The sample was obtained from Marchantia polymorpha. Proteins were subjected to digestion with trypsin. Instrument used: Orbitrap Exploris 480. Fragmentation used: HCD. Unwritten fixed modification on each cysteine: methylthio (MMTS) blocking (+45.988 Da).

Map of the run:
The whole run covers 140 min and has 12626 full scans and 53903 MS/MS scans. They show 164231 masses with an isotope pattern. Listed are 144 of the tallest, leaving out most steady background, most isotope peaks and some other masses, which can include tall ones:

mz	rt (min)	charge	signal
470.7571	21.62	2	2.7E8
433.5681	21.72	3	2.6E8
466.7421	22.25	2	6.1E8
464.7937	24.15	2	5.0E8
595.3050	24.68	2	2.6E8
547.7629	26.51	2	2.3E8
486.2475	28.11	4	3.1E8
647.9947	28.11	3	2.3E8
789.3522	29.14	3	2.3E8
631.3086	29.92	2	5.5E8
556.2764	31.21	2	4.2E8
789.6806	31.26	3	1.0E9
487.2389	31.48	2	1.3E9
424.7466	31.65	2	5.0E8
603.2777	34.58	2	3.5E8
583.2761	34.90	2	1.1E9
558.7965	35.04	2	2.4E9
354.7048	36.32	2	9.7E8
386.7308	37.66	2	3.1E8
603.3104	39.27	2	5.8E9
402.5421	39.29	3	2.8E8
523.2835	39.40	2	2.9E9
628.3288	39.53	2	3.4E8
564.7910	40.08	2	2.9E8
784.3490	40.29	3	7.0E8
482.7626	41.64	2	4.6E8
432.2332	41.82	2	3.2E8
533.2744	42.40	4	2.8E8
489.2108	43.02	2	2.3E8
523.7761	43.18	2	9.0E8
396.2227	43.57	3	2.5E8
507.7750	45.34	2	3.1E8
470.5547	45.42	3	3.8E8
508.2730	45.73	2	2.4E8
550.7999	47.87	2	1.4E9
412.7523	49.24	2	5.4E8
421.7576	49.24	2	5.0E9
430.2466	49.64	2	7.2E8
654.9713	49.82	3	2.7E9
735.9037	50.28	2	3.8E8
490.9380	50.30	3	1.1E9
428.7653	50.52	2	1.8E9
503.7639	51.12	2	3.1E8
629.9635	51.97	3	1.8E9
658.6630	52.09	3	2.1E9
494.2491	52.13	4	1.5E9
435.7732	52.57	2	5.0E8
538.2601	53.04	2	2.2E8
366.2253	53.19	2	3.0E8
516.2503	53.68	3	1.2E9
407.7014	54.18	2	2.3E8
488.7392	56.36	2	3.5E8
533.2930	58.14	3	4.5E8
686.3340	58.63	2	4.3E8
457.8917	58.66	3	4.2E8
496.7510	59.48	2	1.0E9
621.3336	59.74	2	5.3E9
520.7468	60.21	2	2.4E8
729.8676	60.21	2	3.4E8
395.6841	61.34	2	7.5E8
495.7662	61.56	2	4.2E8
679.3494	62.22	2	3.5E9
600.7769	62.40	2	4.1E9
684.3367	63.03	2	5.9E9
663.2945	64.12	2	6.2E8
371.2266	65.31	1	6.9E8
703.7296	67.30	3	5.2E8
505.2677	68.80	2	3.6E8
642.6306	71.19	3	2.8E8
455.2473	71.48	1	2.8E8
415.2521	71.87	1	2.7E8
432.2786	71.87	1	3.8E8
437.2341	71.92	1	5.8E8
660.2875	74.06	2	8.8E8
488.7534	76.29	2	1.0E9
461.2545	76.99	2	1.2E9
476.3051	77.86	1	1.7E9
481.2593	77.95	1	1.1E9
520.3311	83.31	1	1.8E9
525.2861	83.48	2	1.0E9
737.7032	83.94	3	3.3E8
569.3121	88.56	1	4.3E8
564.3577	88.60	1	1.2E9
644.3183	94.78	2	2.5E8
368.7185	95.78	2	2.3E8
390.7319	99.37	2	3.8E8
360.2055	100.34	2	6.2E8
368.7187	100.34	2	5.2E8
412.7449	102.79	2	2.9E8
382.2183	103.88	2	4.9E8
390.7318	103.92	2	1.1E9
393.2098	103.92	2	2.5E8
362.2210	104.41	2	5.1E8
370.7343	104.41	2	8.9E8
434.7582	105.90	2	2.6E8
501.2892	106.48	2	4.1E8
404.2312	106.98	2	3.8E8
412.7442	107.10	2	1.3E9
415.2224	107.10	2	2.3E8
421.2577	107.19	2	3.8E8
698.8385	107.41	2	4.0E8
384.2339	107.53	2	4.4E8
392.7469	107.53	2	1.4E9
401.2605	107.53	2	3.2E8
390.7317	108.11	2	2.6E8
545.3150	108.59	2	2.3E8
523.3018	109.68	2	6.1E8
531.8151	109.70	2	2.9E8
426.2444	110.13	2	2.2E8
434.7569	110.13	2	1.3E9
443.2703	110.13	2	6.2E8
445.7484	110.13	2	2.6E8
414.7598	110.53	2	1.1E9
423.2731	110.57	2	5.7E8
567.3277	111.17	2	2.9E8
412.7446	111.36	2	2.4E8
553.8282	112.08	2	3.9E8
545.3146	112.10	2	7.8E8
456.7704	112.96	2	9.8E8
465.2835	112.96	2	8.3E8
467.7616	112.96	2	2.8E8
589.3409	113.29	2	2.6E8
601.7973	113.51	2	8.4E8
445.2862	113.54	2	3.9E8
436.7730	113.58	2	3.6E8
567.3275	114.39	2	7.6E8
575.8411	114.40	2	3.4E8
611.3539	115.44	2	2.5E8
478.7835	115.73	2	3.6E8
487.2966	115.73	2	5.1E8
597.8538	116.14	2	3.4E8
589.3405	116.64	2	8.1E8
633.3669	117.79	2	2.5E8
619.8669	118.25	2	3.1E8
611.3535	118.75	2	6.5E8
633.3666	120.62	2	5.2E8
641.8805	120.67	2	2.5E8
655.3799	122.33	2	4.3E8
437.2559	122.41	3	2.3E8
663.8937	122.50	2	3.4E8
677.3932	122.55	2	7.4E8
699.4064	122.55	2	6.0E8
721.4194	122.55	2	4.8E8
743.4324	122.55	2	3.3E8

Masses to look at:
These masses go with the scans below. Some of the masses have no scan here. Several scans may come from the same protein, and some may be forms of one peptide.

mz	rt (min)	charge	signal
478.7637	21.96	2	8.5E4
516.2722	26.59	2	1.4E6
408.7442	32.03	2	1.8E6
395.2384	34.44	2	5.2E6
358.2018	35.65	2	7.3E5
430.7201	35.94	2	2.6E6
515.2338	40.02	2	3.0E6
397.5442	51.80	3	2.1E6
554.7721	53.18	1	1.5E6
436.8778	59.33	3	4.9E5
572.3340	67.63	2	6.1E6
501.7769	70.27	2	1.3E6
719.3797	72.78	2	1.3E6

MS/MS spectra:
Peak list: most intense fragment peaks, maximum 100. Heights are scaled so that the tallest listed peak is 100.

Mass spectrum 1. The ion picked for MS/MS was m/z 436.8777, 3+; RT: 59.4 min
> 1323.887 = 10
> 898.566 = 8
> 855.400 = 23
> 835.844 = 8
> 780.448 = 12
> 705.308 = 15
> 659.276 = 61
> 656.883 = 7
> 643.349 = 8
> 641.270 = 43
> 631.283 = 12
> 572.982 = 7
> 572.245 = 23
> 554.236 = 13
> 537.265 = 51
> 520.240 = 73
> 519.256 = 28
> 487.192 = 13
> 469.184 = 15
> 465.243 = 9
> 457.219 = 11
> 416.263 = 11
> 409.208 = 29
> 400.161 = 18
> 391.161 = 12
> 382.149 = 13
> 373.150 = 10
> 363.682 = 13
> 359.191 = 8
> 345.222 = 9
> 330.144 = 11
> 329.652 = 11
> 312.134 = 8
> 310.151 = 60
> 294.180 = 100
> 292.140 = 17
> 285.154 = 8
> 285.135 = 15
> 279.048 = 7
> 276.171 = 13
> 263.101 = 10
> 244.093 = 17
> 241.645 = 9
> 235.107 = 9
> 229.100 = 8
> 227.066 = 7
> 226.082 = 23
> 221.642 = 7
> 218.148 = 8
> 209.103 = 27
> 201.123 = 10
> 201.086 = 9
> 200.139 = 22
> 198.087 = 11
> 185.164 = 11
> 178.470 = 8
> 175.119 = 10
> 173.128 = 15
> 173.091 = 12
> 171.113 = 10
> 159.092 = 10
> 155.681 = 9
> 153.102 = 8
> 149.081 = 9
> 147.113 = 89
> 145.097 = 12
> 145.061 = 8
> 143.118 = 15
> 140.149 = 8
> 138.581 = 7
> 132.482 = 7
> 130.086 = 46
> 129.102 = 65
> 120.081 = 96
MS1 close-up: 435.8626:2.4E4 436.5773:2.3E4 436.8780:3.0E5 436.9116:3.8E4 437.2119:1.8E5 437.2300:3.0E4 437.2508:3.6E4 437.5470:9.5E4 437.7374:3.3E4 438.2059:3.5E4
Interpretation: TAHFDSIQDFK
Posterior probability: 99%
Other possibilities: none in contention
Annotation: immonium F 120.081, y1-H2O+ 129.102, y1-NH3+ 130.086, a2+ 145.097, y1+ 147.113, b2+ 173.091, internal-SI-CO 173.128, internal-SI 201.123, internal-AH 209.103, internal-FD-CO 235.107, internal-QD 244.093, internal-FD 263.101, y2-H2O+ 276.171, internal-HF 285.135, b3-H2O+ 292.140, y2+ 294.180, b3+ 310.151, b6++ 330.144, internal-QDF 391.161, internal-HFD 400.161, y3+ 409.208, b4+ 457.219, internal-HFDS 487.192, y4-H2O+ 519.256, y4-NH3+ 520.240, y4+ 537.265, b5-H2O+ 554.236, b5+ 572.245, a6+ 631.283, b6-H2O+ 641.270, b6+ 659.276

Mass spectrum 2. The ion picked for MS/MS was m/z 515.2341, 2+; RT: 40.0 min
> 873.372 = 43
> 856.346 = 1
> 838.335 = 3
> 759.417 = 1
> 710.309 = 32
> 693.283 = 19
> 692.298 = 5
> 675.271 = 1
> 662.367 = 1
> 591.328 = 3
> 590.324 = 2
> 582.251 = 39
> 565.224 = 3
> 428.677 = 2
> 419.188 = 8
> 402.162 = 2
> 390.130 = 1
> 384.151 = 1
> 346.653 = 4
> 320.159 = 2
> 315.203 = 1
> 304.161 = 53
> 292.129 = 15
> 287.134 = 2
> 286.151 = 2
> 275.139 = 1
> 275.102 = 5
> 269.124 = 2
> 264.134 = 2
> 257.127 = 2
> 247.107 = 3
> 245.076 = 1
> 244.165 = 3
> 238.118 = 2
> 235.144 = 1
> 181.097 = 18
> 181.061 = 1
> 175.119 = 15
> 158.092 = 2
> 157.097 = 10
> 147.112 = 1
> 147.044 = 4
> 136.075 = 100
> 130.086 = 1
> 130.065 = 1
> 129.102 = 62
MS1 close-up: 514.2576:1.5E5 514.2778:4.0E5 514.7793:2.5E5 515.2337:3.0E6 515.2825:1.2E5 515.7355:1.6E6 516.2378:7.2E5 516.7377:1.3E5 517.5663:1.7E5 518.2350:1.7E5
Interpretation: GVYQYDER
Posterior probability: 99%
Other possibilities: none in contention
Annotation: a2+ 129.102, immonium Y 136.075, b2+ 157.097, y1-NH3+ 158.092, y1+ 175.119, internal-DE 245.076, internal-YQ-CO 264.134, y2-H2O+ 286.151, y2-NH3+ 287.134, internal-YQ 292.129, y2+ 304.161, b3+ 320.159, y5-H2O++ 346.653, y3-NH3+ 402.162, y3+ 419.188, y6-NH3++ 428.677, y4-NH3+ 565.224, y4+ 582.251, y5-H2O+ 692.298, y5-NH3+ 693.283, y5+ 710.309, y6-NH3+ 856.346, y6+ 873.372

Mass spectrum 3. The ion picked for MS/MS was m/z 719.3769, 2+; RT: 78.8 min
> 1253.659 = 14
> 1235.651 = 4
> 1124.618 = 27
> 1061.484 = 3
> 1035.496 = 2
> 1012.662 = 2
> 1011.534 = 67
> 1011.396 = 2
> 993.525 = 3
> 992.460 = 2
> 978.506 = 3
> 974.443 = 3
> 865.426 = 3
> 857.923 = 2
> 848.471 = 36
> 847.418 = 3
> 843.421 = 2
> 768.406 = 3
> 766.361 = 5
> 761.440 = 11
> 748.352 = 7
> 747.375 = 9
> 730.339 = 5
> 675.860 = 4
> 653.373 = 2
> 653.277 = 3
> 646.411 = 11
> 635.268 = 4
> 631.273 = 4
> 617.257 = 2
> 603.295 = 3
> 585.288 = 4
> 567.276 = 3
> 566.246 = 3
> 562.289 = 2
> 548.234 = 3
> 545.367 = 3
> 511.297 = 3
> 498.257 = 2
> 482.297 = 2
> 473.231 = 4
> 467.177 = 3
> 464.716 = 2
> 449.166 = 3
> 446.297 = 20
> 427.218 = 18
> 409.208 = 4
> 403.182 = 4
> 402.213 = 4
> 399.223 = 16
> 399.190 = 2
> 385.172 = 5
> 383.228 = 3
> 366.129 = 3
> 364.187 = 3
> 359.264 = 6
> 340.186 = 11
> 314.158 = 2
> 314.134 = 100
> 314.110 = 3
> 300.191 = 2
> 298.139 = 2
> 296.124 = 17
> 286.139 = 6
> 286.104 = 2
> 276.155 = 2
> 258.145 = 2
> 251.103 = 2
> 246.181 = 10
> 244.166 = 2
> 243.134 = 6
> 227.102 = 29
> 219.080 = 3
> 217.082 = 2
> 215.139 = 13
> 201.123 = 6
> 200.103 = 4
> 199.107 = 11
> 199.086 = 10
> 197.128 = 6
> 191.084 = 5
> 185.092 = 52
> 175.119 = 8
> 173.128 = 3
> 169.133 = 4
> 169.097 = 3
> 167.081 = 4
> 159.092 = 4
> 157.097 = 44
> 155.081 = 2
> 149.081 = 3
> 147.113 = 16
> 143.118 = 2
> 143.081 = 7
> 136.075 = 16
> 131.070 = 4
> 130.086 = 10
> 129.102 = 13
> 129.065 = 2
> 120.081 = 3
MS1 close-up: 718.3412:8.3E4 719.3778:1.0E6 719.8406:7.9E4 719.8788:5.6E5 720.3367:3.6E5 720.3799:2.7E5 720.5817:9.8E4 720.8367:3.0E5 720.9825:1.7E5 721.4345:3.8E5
Interpretation: SPEIYSDTVSLVK
Posterior probability: 99%
Other possibilities: none in contention
Annotation: y1-H2O+ 129.102, y1-NH3+ 130.086, immonium Y 136.075, y1+ 147.113, a2+ 157.097, b2-H2O+ 167.081, internal-TV-CO 173.128, b2+ 185.092, internal-PE-CO 199.107, internal-TV 201.123, internal-EI-CO 215.139, internal-DT 217.082, internal-PE 227.102, internal-EI 243.134, y2+ 246.181, internal-YS 251.103, a3+ 286.139, b3-H2O+ 296.124, internal-VSL 300.191, b3+ 314.134, internal-PEI 340.186, y3+ 359.264, internal-IYS 364.187, internal-YSD 366.129, a4+ 399.223, internal-SDTV 403.182, b4-H2O+ 409.208, b4+ 427.218, y4+ 446.297, internal-YSDT 467.177, y5+ 545.367, y6+ 646.411, y12++ 675.860, y7+ 761.440, y8+ 848.471, b9-H2O+ 974.443, b9+ 992.460, y9-H2O+ 993.525, y9+ 1011.534, b10-H2O+ 1061.484, y10+ 1124.618, y11-H2O+ 1235.651, y11+ 1253.659

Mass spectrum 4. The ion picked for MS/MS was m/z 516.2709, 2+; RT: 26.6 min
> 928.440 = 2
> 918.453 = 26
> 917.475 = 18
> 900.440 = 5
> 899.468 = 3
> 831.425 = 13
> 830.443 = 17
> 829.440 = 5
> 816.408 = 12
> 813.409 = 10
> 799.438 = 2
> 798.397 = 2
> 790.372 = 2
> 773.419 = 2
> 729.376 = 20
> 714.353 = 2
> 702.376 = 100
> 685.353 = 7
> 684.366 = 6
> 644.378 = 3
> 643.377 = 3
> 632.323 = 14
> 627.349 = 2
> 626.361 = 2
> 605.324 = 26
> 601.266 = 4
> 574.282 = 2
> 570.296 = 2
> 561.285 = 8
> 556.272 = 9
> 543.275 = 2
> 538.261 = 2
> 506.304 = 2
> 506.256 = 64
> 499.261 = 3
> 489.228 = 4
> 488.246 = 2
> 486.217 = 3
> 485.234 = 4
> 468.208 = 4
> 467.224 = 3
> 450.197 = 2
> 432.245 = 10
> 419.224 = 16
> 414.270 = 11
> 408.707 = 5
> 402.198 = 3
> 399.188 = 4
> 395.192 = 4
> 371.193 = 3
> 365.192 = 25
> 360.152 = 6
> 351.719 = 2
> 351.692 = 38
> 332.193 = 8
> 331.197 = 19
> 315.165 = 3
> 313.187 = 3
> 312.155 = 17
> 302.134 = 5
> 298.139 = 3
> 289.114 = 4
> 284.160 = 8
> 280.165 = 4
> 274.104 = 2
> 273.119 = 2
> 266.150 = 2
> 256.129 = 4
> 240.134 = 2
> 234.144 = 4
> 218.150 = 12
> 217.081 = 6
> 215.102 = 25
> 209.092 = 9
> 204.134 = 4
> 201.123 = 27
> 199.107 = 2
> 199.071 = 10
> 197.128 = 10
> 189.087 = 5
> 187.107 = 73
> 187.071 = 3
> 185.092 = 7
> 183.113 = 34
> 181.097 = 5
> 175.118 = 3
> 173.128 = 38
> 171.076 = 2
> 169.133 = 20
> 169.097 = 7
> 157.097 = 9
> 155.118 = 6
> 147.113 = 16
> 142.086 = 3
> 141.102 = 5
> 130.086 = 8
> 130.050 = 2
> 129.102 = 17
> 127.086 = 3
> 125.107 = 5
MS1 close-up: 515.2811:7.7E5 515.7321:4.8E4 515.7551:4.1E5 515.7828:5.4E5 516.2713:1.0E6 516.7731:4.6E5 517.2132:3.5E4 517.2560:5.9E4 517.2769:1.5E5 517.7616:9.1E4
Interpretation: LSEPVSSNAK
Posterior probability: 99%
Other possibilities: none in contention
Annotation: y1-H2O+ 129.102, y1-NH3+ 130.086, y1+ 147.113, internal-VS-H2O 169.097, internal-PV-CO 169.133, a2+ 173.128, b2-H2O+ 183.113, internal-VS 187.107, internal-SE-CO 189.087, internal-PV 197.128, internal-SE-H2O 199.071, b2+ 201.123, internal-SE 217.081, y2+ 218.150, internal-PVS-H2O 266.150, internal-SNA 273.119, internal-PVS 284.160, internal-SSN 289.114, b3-H2O+ 312.155, y3-NH3+ 315.165, y3+ 332.193, y7++ 351.692, internal-SSNA 360.152, internal-PVSS 371.193, y4-NH3+ 402.198, y4+ 419.224, internal-PVSSN 485.234, y5-H2O+ 488.246, y5-NH3+ 489.228, y5+ 506.256, internal-PVSSNA 556.272, y6+ 605.324, y7-H2O+ 684.366, y7-NH3+ 685.353, y7+ 702.376, y8-H2O+ 813.409, y8+ 831.425, y9-H2O+ 900.440, y9+ 918.453
Apparently also in the isolation window: DVSPAETPSK, charge 2, m/z 515.75; its peaks: b2+ 215.102, y2+ 234.144, b3+ 302.134, y3+ 331.197, b4+ 399.188, y4+ 432.245, y5+ 561.285, y6+ 632.323, y7+ 729.376, y8+ 816.408

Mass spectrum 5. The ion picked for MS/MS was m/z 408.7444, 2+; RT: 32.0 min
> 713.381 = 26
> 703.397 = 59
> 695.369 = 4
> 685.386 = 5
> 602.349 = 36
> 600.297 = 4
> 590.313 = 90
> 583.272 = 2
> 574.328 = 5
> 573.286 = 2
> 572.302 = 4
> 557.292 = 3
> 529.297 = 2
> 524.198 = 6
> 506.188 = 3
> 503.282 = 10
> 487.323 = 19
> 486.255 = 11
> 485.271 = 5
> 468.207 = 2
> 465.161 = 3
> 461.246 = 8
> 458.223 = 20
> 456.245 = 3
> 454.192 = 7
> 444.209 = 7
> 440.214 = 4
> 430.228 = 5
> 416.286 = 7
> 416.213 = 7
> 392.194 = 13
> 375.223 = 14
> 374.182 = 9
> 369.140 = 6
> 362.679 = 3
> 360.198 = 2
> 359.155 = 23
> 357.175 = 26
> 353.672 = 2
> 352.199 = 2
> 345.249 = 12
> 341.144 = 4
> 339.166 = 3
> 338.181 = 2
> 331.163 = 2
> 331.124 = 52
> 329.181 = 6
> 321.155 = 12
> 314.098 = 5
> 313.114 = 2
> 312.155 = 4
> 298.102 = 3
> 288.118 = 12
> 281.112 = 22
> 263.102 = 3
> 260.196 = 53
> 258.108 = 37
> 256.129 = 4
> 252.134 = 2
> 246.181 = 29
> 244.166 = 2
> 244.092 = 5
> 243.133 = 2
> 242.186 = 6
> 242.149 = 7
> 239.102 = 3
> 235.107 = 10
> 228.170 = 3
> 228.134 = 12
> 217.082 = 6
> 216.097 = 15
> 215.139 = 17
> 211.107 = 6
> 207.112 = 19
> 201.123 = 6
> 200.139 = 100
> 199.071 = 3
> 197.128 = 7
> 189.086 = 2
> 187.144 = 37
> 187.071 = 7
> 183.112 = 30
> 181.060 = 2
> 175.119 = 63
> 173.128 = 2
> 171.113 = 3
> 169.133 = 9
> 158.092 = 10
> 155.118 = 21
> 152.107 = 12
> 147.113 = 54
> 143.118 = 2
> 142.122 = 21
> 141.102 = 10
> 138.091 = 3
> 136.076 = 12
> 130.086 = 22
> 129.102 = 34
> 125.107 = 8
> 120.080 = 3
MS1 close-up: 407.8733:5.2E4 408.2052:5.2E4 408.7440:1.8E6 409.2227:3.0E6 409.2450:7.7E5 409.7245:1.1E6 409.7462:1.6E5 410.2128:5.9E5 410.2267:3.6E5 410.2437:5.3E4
Interpretation: LTDAAVVK
Posterior probability: 98%
Other possibilities: none in contention
Annotation: y1-H2O+ 129.102, y1-NH3+ 130.086, y1+ 147.113, a2+ 187.144, b2-H2O+ 197.128, b2+ 215.139, y2-H2O+ 228.170, internal-AAV 242.149, y5++ 244.166, y2+ 246.181, internal-DAA 258.108, internal-TDA 288.118, b3-H2O+ 312.155, y3+ 345.249, y7++ 352.199, internal-DAAV 357.175, internal-TDAA 359.155, y4+ 416.286, y5+ 487.323, y6+ 602.349, y7-H2O+ 685.386, y7+ 703.397

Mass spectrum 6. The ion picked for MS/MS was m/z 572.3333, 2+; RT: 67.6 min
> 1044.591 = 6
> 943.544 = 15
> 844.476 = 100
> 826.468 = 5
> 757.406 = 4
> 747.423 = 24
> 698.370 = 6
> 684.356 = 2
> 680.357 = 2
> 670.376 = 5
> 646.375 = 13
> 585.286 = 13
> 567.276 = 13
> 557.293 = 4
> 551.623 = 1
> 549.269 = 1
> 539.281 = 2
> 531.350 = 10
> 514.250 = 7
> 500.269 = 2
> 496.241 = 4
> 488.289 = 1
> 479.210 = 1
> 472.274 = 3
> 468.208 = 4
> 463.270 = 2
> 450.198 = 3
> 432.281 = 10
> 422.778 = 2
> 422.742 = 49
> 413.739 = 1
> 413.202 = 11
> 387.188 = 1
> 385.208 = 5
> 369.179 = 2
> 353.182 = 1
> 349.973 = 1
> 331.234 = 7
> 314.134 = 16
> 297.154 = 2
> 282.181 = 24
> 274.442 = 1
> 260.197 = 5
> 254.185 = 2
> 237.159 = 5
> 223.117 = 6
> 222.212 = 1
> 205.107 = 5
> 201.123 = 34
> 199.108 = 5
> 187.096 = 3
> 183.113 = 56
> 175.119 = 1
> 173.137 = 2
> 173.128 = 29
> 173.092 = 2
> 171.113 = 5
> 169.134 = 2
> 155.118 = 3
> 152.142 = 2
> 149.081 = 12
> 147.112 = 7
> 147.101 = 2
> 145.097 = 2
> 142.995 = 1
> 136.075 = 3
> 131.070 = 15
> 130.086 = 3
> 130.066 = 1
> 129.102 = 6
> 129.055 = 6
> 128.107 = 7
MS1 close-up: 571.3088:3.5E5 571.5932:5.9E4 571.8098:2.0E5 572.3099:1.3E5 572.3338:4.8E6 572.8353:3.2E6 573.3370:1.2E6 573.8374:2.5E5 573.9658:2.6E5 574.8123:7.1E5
Interpretation: VTVPTDVTALK
Posterior probability: 99%
Other possibilities: none in contention
Annotation: y1-H2O+ 129.102, y1-NH3+ 130.086, internal-TA-CO 145.097, y1+ 147.112, internal-PT-CO 171.113, internal-TA 173.092, a2+ 173.128, b2-H2O+ 183.113, internal-PT 199.108, b2+ 201.123, y2+ 260.197, b3-H2O+ 282.181, internal-PTD 314.134, y3+ 331.234, internal-DVTA 387.188, internal-VPTD 413.202, y8-H2O++ 413.739, y8++ 422.742, y4+ 432.281, y9-H2O++ 463.270, y9++ 472.274, internal-PTDVT 514.250, y5+ 531.350, internal-PTDVTA 585.286, y6+ 646.375, y7+ 747.423, y8-H2O+ 826.468, y8+ 844.476, y9+ 943.544, y10+ 1044.591

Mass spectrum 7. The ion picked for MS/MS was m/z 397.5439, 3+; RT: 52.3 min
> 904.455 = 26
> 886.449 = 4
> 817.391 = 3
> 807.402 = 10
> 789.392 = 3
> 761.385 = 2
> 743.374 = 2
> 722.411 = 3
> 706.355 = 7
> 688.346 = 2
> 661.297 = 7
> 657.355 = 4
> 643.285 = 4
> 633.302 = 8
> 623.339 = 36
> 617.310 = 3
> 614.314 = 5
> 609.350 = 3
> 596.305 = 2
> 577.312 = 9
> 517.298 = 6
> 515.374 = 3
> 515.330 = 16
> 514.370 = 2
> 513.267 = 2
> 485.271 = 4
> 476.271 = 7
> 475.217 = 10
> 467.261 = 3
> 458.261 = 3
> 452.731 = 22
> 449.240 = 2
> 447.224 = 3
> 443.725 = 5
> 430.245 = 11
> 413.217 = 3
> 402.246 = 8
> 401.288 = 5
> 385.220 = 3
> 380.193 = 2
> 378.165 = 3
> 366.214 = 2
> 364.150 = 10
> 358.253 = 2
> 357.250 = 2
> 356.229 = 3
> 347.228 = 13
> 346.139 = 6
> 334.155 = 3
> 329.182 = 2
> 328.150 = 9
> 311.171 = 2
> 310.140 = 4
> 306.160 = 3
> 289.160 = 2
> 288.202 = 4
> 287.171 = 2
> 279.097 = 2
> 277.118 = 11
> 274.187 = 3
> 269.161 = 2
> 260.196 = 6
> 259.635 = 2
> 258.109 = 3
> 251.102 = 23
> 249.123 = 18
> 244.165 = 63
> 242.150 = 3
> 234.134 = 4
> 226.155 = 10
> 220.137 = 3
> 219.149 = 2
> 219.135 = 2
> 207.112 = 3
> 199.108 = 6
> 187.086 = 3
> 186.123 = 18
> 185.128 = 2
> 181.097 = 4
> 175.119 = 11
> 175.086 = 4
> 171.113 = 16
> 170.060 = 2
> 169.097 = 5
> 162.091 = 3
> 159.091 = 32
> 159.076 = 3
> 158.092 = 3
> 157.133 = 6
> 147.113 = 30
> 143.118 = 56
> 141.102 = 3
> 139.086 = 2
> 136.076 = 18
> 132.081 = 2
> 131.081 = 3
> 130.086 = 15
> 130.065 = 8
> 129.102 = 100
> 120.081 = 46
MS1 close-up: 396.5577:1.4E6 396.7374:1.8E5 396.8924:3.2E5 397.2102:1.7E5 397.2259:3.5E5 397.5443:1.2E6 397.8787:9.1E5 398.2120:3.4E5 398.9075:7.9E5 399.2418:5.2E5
Interpretation: TGKPTEFWPK
Posterior probability: 99%
Other possibilities: none in contention
Annotation: immonium F 120.081, y1-H2O+ 129.102, y1-NH3+ 130.086, a2+ 131.081, y1+ 147.113, b2+ 159.076, immonium W 159.091, y3-NH3++ 207.112, y2-H2O+ 226.155, b5-H2O++ 234.134, y2+ 244.165, b3-H2O+ 269.161, b3+ 287.171, y4++ 289.160, internal-PTE-H2O 310.140, internal-PTE 328.150, b4-H2O+ 366.214, internal-TEF 378.165, y3-NH3+ 413.217, y3+ 430.245, y7-H2O++ 443.725, y7++ 452.731, b5-H2O+ 467.261, internal-PTEF 475.217, b5+ 485.271, y4+ 577.312, b6-H2O+ 596.305, b6+ 614.314, internal-PTEFW 661.297, y5-H2O+ 688.346, y5+ 706.355, b7-H2O+ 743.374, b7+ 761.385, y6-H2O+ 789.392, y6+ 807.402, y7-H2O+ 886.449, y7+ 904.455

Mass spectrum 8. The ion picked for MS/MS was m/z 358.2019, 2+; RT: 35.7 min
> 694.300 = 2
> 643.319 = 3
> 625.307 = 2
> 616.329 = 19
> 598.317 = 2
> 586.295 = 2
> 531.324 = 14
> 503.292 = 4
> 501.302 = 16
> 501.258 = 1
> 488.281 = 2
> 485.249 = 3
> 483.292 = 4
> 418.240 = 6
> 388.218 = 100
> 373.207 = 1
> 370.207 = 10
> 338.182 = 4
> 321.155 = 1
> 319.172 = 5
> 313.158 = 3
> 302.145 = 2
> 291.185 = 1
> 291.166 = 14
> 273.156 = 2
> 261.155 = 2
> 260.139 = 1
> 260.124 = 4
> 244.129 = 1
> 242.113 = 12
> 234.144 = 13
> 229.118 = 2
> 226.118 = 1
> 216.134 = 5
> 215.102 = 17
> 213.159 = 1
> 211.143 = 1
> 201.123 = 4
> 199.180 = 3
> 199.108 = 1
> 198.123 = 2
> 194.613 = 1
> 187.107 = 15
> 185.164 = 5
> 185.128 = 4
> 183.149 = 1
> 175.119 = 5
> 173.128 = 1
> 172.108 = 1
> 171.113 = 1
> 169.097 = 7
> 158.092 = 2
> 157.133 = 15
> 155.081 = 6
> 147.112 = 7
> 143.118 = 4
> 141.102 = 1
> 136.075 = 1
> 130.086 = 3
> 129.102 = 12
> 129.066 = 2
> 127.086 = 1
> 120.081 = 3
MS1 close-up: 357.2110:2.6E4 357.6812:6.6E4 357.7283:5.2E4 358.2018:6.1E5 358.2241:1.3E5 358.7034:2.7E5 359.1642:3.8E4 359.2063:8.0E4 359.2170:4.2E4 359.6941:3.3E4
Interpretation: VDIPGSK
Posterior probability: 99%
Other possibilities: none in contention
Annotation: internal-PG-CO 127.086, y1-H2O+ 129.102, y1-NH3+ 130.086, y1+ 147.112, internal-PG 155.081, internal-IP-CO 183.149, a2+ 187.107, y4++ 194.613, internal-DI-CO 201.123, internal-IP 211.143, b2+ 215.102, y2-H2O+ 216.134, internal-DI 229.118, y2+ 234.144, internal-PGS 242.113, y3-H2O+ 273.156, y3+ 291.166, y4-H2O+ 370.207, y4+ 388.218, y5-H2O+ 483.292, y5+ 501.302, y6-H2O+ 598.317, y6+ 616.329

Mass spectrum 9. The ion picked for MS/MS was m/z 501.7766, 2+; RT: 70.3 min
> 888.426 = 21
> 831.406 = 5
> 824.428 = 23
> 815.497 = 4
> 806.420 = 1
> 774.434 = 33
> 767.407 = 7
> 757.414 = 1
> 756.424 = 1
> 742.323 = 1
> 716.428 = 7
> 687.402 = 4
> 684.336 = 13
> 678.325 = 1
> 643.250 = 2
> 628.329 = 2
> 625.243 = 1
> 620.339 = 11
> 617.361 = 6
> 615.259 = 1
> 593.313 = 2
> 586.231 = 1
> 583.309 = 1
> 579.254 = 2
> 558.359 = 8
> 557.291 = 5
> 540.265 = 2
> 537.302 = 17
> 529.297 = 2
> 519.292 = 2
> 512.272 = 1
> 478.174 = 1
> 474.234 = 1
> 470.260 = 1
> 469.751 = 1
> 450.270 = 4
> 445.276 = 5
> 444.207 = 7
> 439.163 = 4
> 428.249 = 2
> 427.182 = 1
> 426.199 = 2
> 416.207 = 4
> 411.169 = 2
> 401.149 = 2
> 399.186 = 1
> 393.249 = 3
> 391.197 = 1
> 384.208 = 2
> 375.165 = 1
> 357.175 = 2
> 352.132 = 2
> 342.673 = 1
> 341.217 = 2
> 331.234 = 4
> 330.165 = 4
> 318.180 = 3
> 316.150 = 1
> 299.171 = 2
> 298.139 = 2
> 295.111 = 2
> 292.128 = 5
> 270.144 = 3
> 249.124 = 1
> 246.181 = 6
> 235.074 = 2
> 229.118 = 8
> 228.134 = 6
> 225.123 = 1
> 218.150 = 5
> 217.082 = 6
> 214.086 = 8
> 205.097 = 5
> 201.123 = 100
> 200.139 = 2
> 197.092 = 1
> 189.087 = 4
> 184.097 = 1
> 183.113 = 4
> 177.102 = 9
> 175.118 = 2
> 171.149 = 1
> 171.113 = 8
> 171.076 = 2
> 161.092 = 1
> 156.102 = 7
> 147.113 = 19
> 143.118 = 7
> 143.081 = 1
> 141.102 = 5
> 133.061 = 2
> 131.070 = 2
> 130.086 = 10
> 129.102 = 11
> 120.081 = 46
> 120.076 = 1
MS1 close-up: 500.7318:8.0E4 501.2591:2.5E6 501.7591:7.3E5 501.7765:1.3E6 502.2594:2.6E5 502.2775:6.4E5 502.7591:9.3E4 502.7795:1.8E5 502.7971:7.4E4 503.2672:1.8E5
Interpretation: DISELNLAK
Posterior probability: 99%
Other possibilities: none in contention
Annotation: y1-H2O+ 129.102, y1-NH3+ 130.086, y1+ 147.113, y2-H2O+ 200.139, a2+ 201.123, y2+ 218.150, b2+ 229.118, b3-H2O+ 298.139, internal-NLA 299.171, b3+ 316.150, internal-ISE 330.165, y3+ 331.234, internal-LNL 341.217, internal-ELN 357.175, b4-H2O+ 427.182, y4-NH3+ 428.249, internal-SELN 444.207, y4+ 445.276, internal-ELNL 470.260, b5-H2O+ 540.265, y5+ 558.359, y6+ 687.402, y7-H2O+ 756.424, y7-NH3+ 757.414, y7+ 774.434
Apparently also in the isolation window: LGFM(ox)SGFVK, charge 2, m/z 501.26; its peaks: b2+ 171.113, y2+ 246.181, b3+ 318.180, y3+ 393.249, y4+ 450.270, y5+ 537.302, y6+ 684.336, y7+ 831.406, y8+ 888.426

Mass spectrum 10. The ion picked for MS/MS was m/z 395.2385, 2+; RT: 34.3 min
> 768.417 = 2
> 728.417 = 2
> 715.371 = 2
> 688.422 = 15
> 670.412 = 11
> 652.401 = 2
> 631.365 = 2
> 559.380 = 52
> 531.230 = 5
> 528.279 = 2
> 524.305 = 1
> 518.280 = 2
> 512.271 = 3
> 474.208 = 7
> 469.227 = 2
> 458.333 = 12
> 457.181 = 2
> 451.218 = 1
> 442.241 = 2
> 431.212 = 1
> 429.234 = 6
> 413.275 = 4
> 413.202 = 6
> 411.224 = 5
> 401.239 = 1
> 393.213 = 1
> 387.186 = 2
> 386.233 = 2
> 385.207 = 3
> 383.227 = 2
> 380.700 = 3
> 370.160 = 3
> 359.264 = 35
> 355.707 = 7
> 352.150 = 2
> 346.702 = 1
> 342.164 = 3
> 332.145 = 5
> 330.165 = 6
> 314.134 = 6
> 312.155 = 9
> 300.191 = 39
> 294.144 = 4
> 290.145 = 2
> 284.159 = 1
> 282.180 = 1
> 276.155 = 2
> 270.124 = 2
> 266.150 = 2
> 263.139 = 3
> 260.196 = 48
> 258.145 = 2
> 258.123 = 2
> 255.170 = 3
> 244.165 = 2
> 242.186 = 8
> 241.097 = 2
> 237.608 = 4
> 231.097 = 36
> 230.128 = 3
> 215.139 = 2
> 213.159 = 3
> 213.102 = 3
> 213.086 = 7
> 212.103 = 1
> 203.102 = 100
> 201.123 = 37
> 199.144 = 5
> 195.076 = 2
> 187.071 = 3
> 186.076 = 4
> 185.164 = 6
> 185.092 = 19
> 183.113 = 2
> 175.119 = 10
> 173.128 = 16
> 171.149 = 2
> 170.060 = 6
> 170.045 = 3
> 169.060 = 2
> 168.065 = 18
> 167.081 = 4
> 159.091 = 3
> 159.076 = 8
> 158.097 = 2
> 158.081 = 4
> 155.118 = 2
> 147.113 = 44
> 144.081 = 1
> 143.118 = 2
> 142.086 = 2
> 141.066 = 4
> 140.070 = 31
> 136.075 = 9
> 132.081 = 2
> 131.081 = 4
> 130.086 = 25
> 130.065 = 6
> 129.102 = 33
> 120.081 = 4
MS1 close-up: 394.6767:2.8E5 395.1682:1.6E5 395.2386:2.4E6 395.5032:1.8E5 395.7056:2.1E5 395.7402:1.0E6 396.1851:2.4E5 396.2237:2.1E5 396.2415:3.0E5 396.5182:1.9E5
Interpretation: TETVVLK
Posterior probability: 98%
Other possibilities: none in contention
Annotation: y1-H2O+ 129.102, y1-NH3+ 130.086, y1+ 147.113, internal-VV-CO 171.149, internal-TV-CO 173.128, internal-TV-H2O 183.113, internal-VL-CO 185.164, internal-VV 199.144, internal-TV 201.123, a2+ 203.102, b2-H2O+ 213.086, internal-VL 213.159, b2+ 231.097, y2-H2O+ 242.186, y2+ 260.196, internal-TVV-H2O 282.180, internal-TVV 300.191, internal-ETV-H2O 312.155, b3-H2O+ 314.134, internal-ETV 330.165, b3+ 332.145, y3+ 359.264, prec-H2O++ 386.233, b4-H2O+ 413.202, internal-TVVL 413.275, internal-ETVV 429.234, b4+ 431.212, y4+ 458.333, b5-H2O+ 512.271, y5+ 559.380, y6-H2O+ 670.412, y6+ 688.422

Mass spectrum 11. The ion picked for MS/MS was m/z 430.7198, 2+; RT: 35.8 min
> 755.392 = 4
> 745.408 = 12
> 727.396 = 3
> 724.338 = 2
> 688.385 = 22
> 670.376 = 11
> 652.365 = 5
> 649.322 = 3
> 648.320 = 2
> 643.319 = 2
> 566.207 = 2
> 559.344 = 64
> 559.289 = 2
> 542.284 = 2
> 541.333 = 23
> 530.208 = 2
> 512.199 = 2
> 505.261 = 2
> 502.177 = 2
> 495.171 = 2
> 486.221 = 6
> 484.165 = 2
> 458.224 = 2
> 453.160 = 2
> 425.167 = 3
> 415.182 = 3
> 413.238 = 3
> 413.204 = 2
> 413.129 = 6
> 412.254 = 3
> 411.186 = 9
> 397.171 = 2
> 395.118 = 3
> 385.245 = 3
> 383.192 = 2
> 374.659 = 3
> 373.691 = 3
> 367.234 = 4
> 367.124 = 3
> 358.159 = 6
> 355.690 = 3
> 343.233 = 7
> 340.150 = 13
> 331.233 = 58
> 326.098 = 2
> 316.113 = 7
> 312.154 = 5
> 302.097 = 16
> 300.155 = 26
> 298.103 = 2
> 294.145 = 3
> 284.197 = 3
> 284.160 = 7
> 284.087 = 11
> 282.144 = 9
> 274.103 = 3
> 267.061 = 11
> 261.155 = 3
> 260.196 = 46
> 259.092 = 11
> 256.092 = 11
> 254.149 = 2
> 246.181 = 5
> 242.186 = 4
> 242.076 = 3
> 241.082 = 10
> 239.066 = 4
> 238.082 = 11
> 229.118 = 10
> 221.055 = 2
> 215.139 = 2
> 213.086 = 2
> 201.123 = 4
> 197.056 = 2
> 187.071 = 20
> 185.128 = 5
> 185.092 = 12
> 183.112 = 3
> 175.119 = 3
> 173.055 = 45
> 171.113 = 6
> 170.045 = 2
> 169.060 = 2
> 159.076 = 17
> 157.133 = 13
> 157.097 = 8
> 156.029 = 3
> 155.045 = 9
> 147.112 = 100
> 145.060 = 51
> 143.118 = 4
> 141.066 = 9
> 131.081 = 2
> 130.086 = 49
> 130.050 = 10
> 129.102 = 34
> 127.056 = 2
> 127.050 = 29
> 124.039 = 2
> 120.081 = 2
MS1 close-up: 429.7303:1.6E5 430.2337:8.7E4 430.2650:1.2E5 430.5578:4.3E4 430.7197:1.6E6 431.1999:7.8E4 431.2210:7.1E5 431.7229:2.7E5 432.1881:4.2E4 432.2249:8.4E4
Interpretation: DGEEVAIK
Posterior probability: 99%
Other possibilities: none in contention
Annotation: y1-H2O+ 129.102, y1-NH3+ 130.086, internal-VA-CO 143.118, a2+ 145.060, y1+ 147.112, b2-H2O+ 155.045, internal-AI-CO 157.133, internal-GE-CO 159.076, internal-GE-H2O 169.060, internal-VA 171.113, b2+ 173.055, internal-AI 185.128, internal-GE 187.071, internal-EV-CO 201.123, internal-EV 229.118, internal-EE-H2O 241.082, y2-H2O+ 242.186, internal-EE 259.092, y2+ 260.196, a3+ 274.103, internal-EVA-H2O 282.144, b3-H2O+ 284.087, internal-VAI 284.197, internal-GEE-H2O 298.103, internal-EVA 300.155, b3+ 302.097, internal-GEE 316.113, y3+ 331.233, internal-EEV-H2O 340.150, internal-EEV 358.159, b4-H2O+ 413.129, internal-EVAI 413.238, internal-GEEV 415.182, b5-H2O+ 512.199, b5+ 530.208, y5-H2O+ 541.333, y5+ 559.344, y6-H2O+ 670.376, y6+ 688.385, y7-H2O+ 727.396, y7+ 745.408

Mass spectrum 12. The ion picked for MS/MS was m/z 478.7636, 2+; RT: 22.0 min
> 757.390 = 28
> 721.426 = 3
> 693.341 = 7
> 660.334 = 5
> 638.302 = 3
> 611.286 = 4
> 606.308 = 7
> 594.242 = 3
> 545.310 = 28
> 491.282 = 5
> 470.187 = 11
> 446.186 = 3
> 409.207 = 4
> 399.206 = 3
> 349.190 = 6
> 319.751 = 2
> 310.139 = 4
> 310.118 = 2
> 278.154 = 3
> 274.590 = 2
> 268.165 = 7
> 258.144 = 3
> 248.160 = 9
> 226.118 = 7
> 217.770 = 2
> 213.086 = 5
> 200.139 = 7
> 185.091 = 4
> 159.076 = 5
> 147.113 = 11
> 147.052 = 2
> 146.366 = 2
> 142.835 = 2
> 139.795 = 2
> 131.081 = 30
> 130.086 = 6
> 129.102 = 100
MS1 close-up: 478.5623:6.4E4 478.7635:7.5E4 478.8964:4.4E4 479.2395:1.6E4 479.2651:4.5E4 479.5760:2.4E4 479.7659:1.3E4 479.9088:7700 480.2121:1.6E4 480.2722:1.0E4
Interpretation: AKPDPVAMK
Posterior probability: 99%
Other possibilities: none in contention
Annotation: y1-H2O+ 129.102, y1-NH3+ 130.086, y1+ 147.113, b2+ 200.139, internal-PVA 268.165, y2+ 278.154, internal-PDP 310.139, y3+ 349.190, internal-PVAM 399.206, internal-PDPV 409.207, y5+ 545.310, internal-PDPVAM 611.286, y6+ 660.334, y7+ 757.390

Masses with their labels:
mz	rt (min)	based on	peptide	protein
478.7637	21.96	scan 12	AKPDPVAMK	3-hydroxyacyl-CoA dehydrogenase (A0AAF6BK05)
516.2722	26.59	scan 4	LSEPVSSNAK	3-hydroxyacyl-CoA dehydrogenase (A0AAF6BK05)
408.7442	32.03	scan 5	LTDAAVVK	LOX3
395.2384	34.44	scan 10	TETVVLK	HMA domain-containing protein (A0AAF6BKD7)
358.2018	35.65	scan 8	VDIPGSK	Protein kinase domain-containing protein (A0AAF6BKD9)
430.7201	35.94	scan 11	DGEEVAIK	Protein kinase domain-containing protein (A0AAF6BKD9)
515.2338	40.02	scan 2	GVYQYDER	3-hydroxyacyl-CoA dehydrogenase (A0AAF6BK05)
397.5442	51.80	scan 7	TGKPTEFWPK	HMA domain-containing protein (A0AAF6BKD7)
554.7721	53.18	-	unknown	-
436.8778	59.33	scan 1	TAHFDSIQDFK	LOX3
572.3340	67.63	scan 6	VTVPTDVTALK	Protein kinase domain-containing protein (A0AAF6BKD9)
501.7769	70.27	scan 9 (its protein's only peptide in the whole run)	DISELNLAK	UBC core domain-containing protein (A0A176W868) (rests on one peptide)
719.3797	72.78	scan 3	SPEIYSDTVSLVK	Protein kinase domain-containing protein (A0AAF6BKD9)

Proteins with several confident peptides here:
- Scans 1 and 5: 2 peptides of Lipoxygenase (LOX3, E5RS00). These scans cover residues 143-150 and 396-406 of its 955 residues.
- Scans 2, 4 and 12: 3 peptides of 3-hydroxyacyl-CoA dehydrogenase (Mp_5g19260, A0AAF6BK05). These scans cover residues 579-586, 589-597 and 709-718 of its 721 residues.
- Scans 3, 6, 8 and 11: 4 peptides of Protein kinase domain-containing protein (Mp_5g20400, A0AAF6BKD9). These scans cover residues 30-40, 664-671 and 927-946 of its 980 residues.
- Scans 7 and 10: 2 peptides of HMA domain-containing protein (Mp_5g20370, A0AAF6BKD7). These scans cover residues 2-8 and 60-69 of its 70 residues.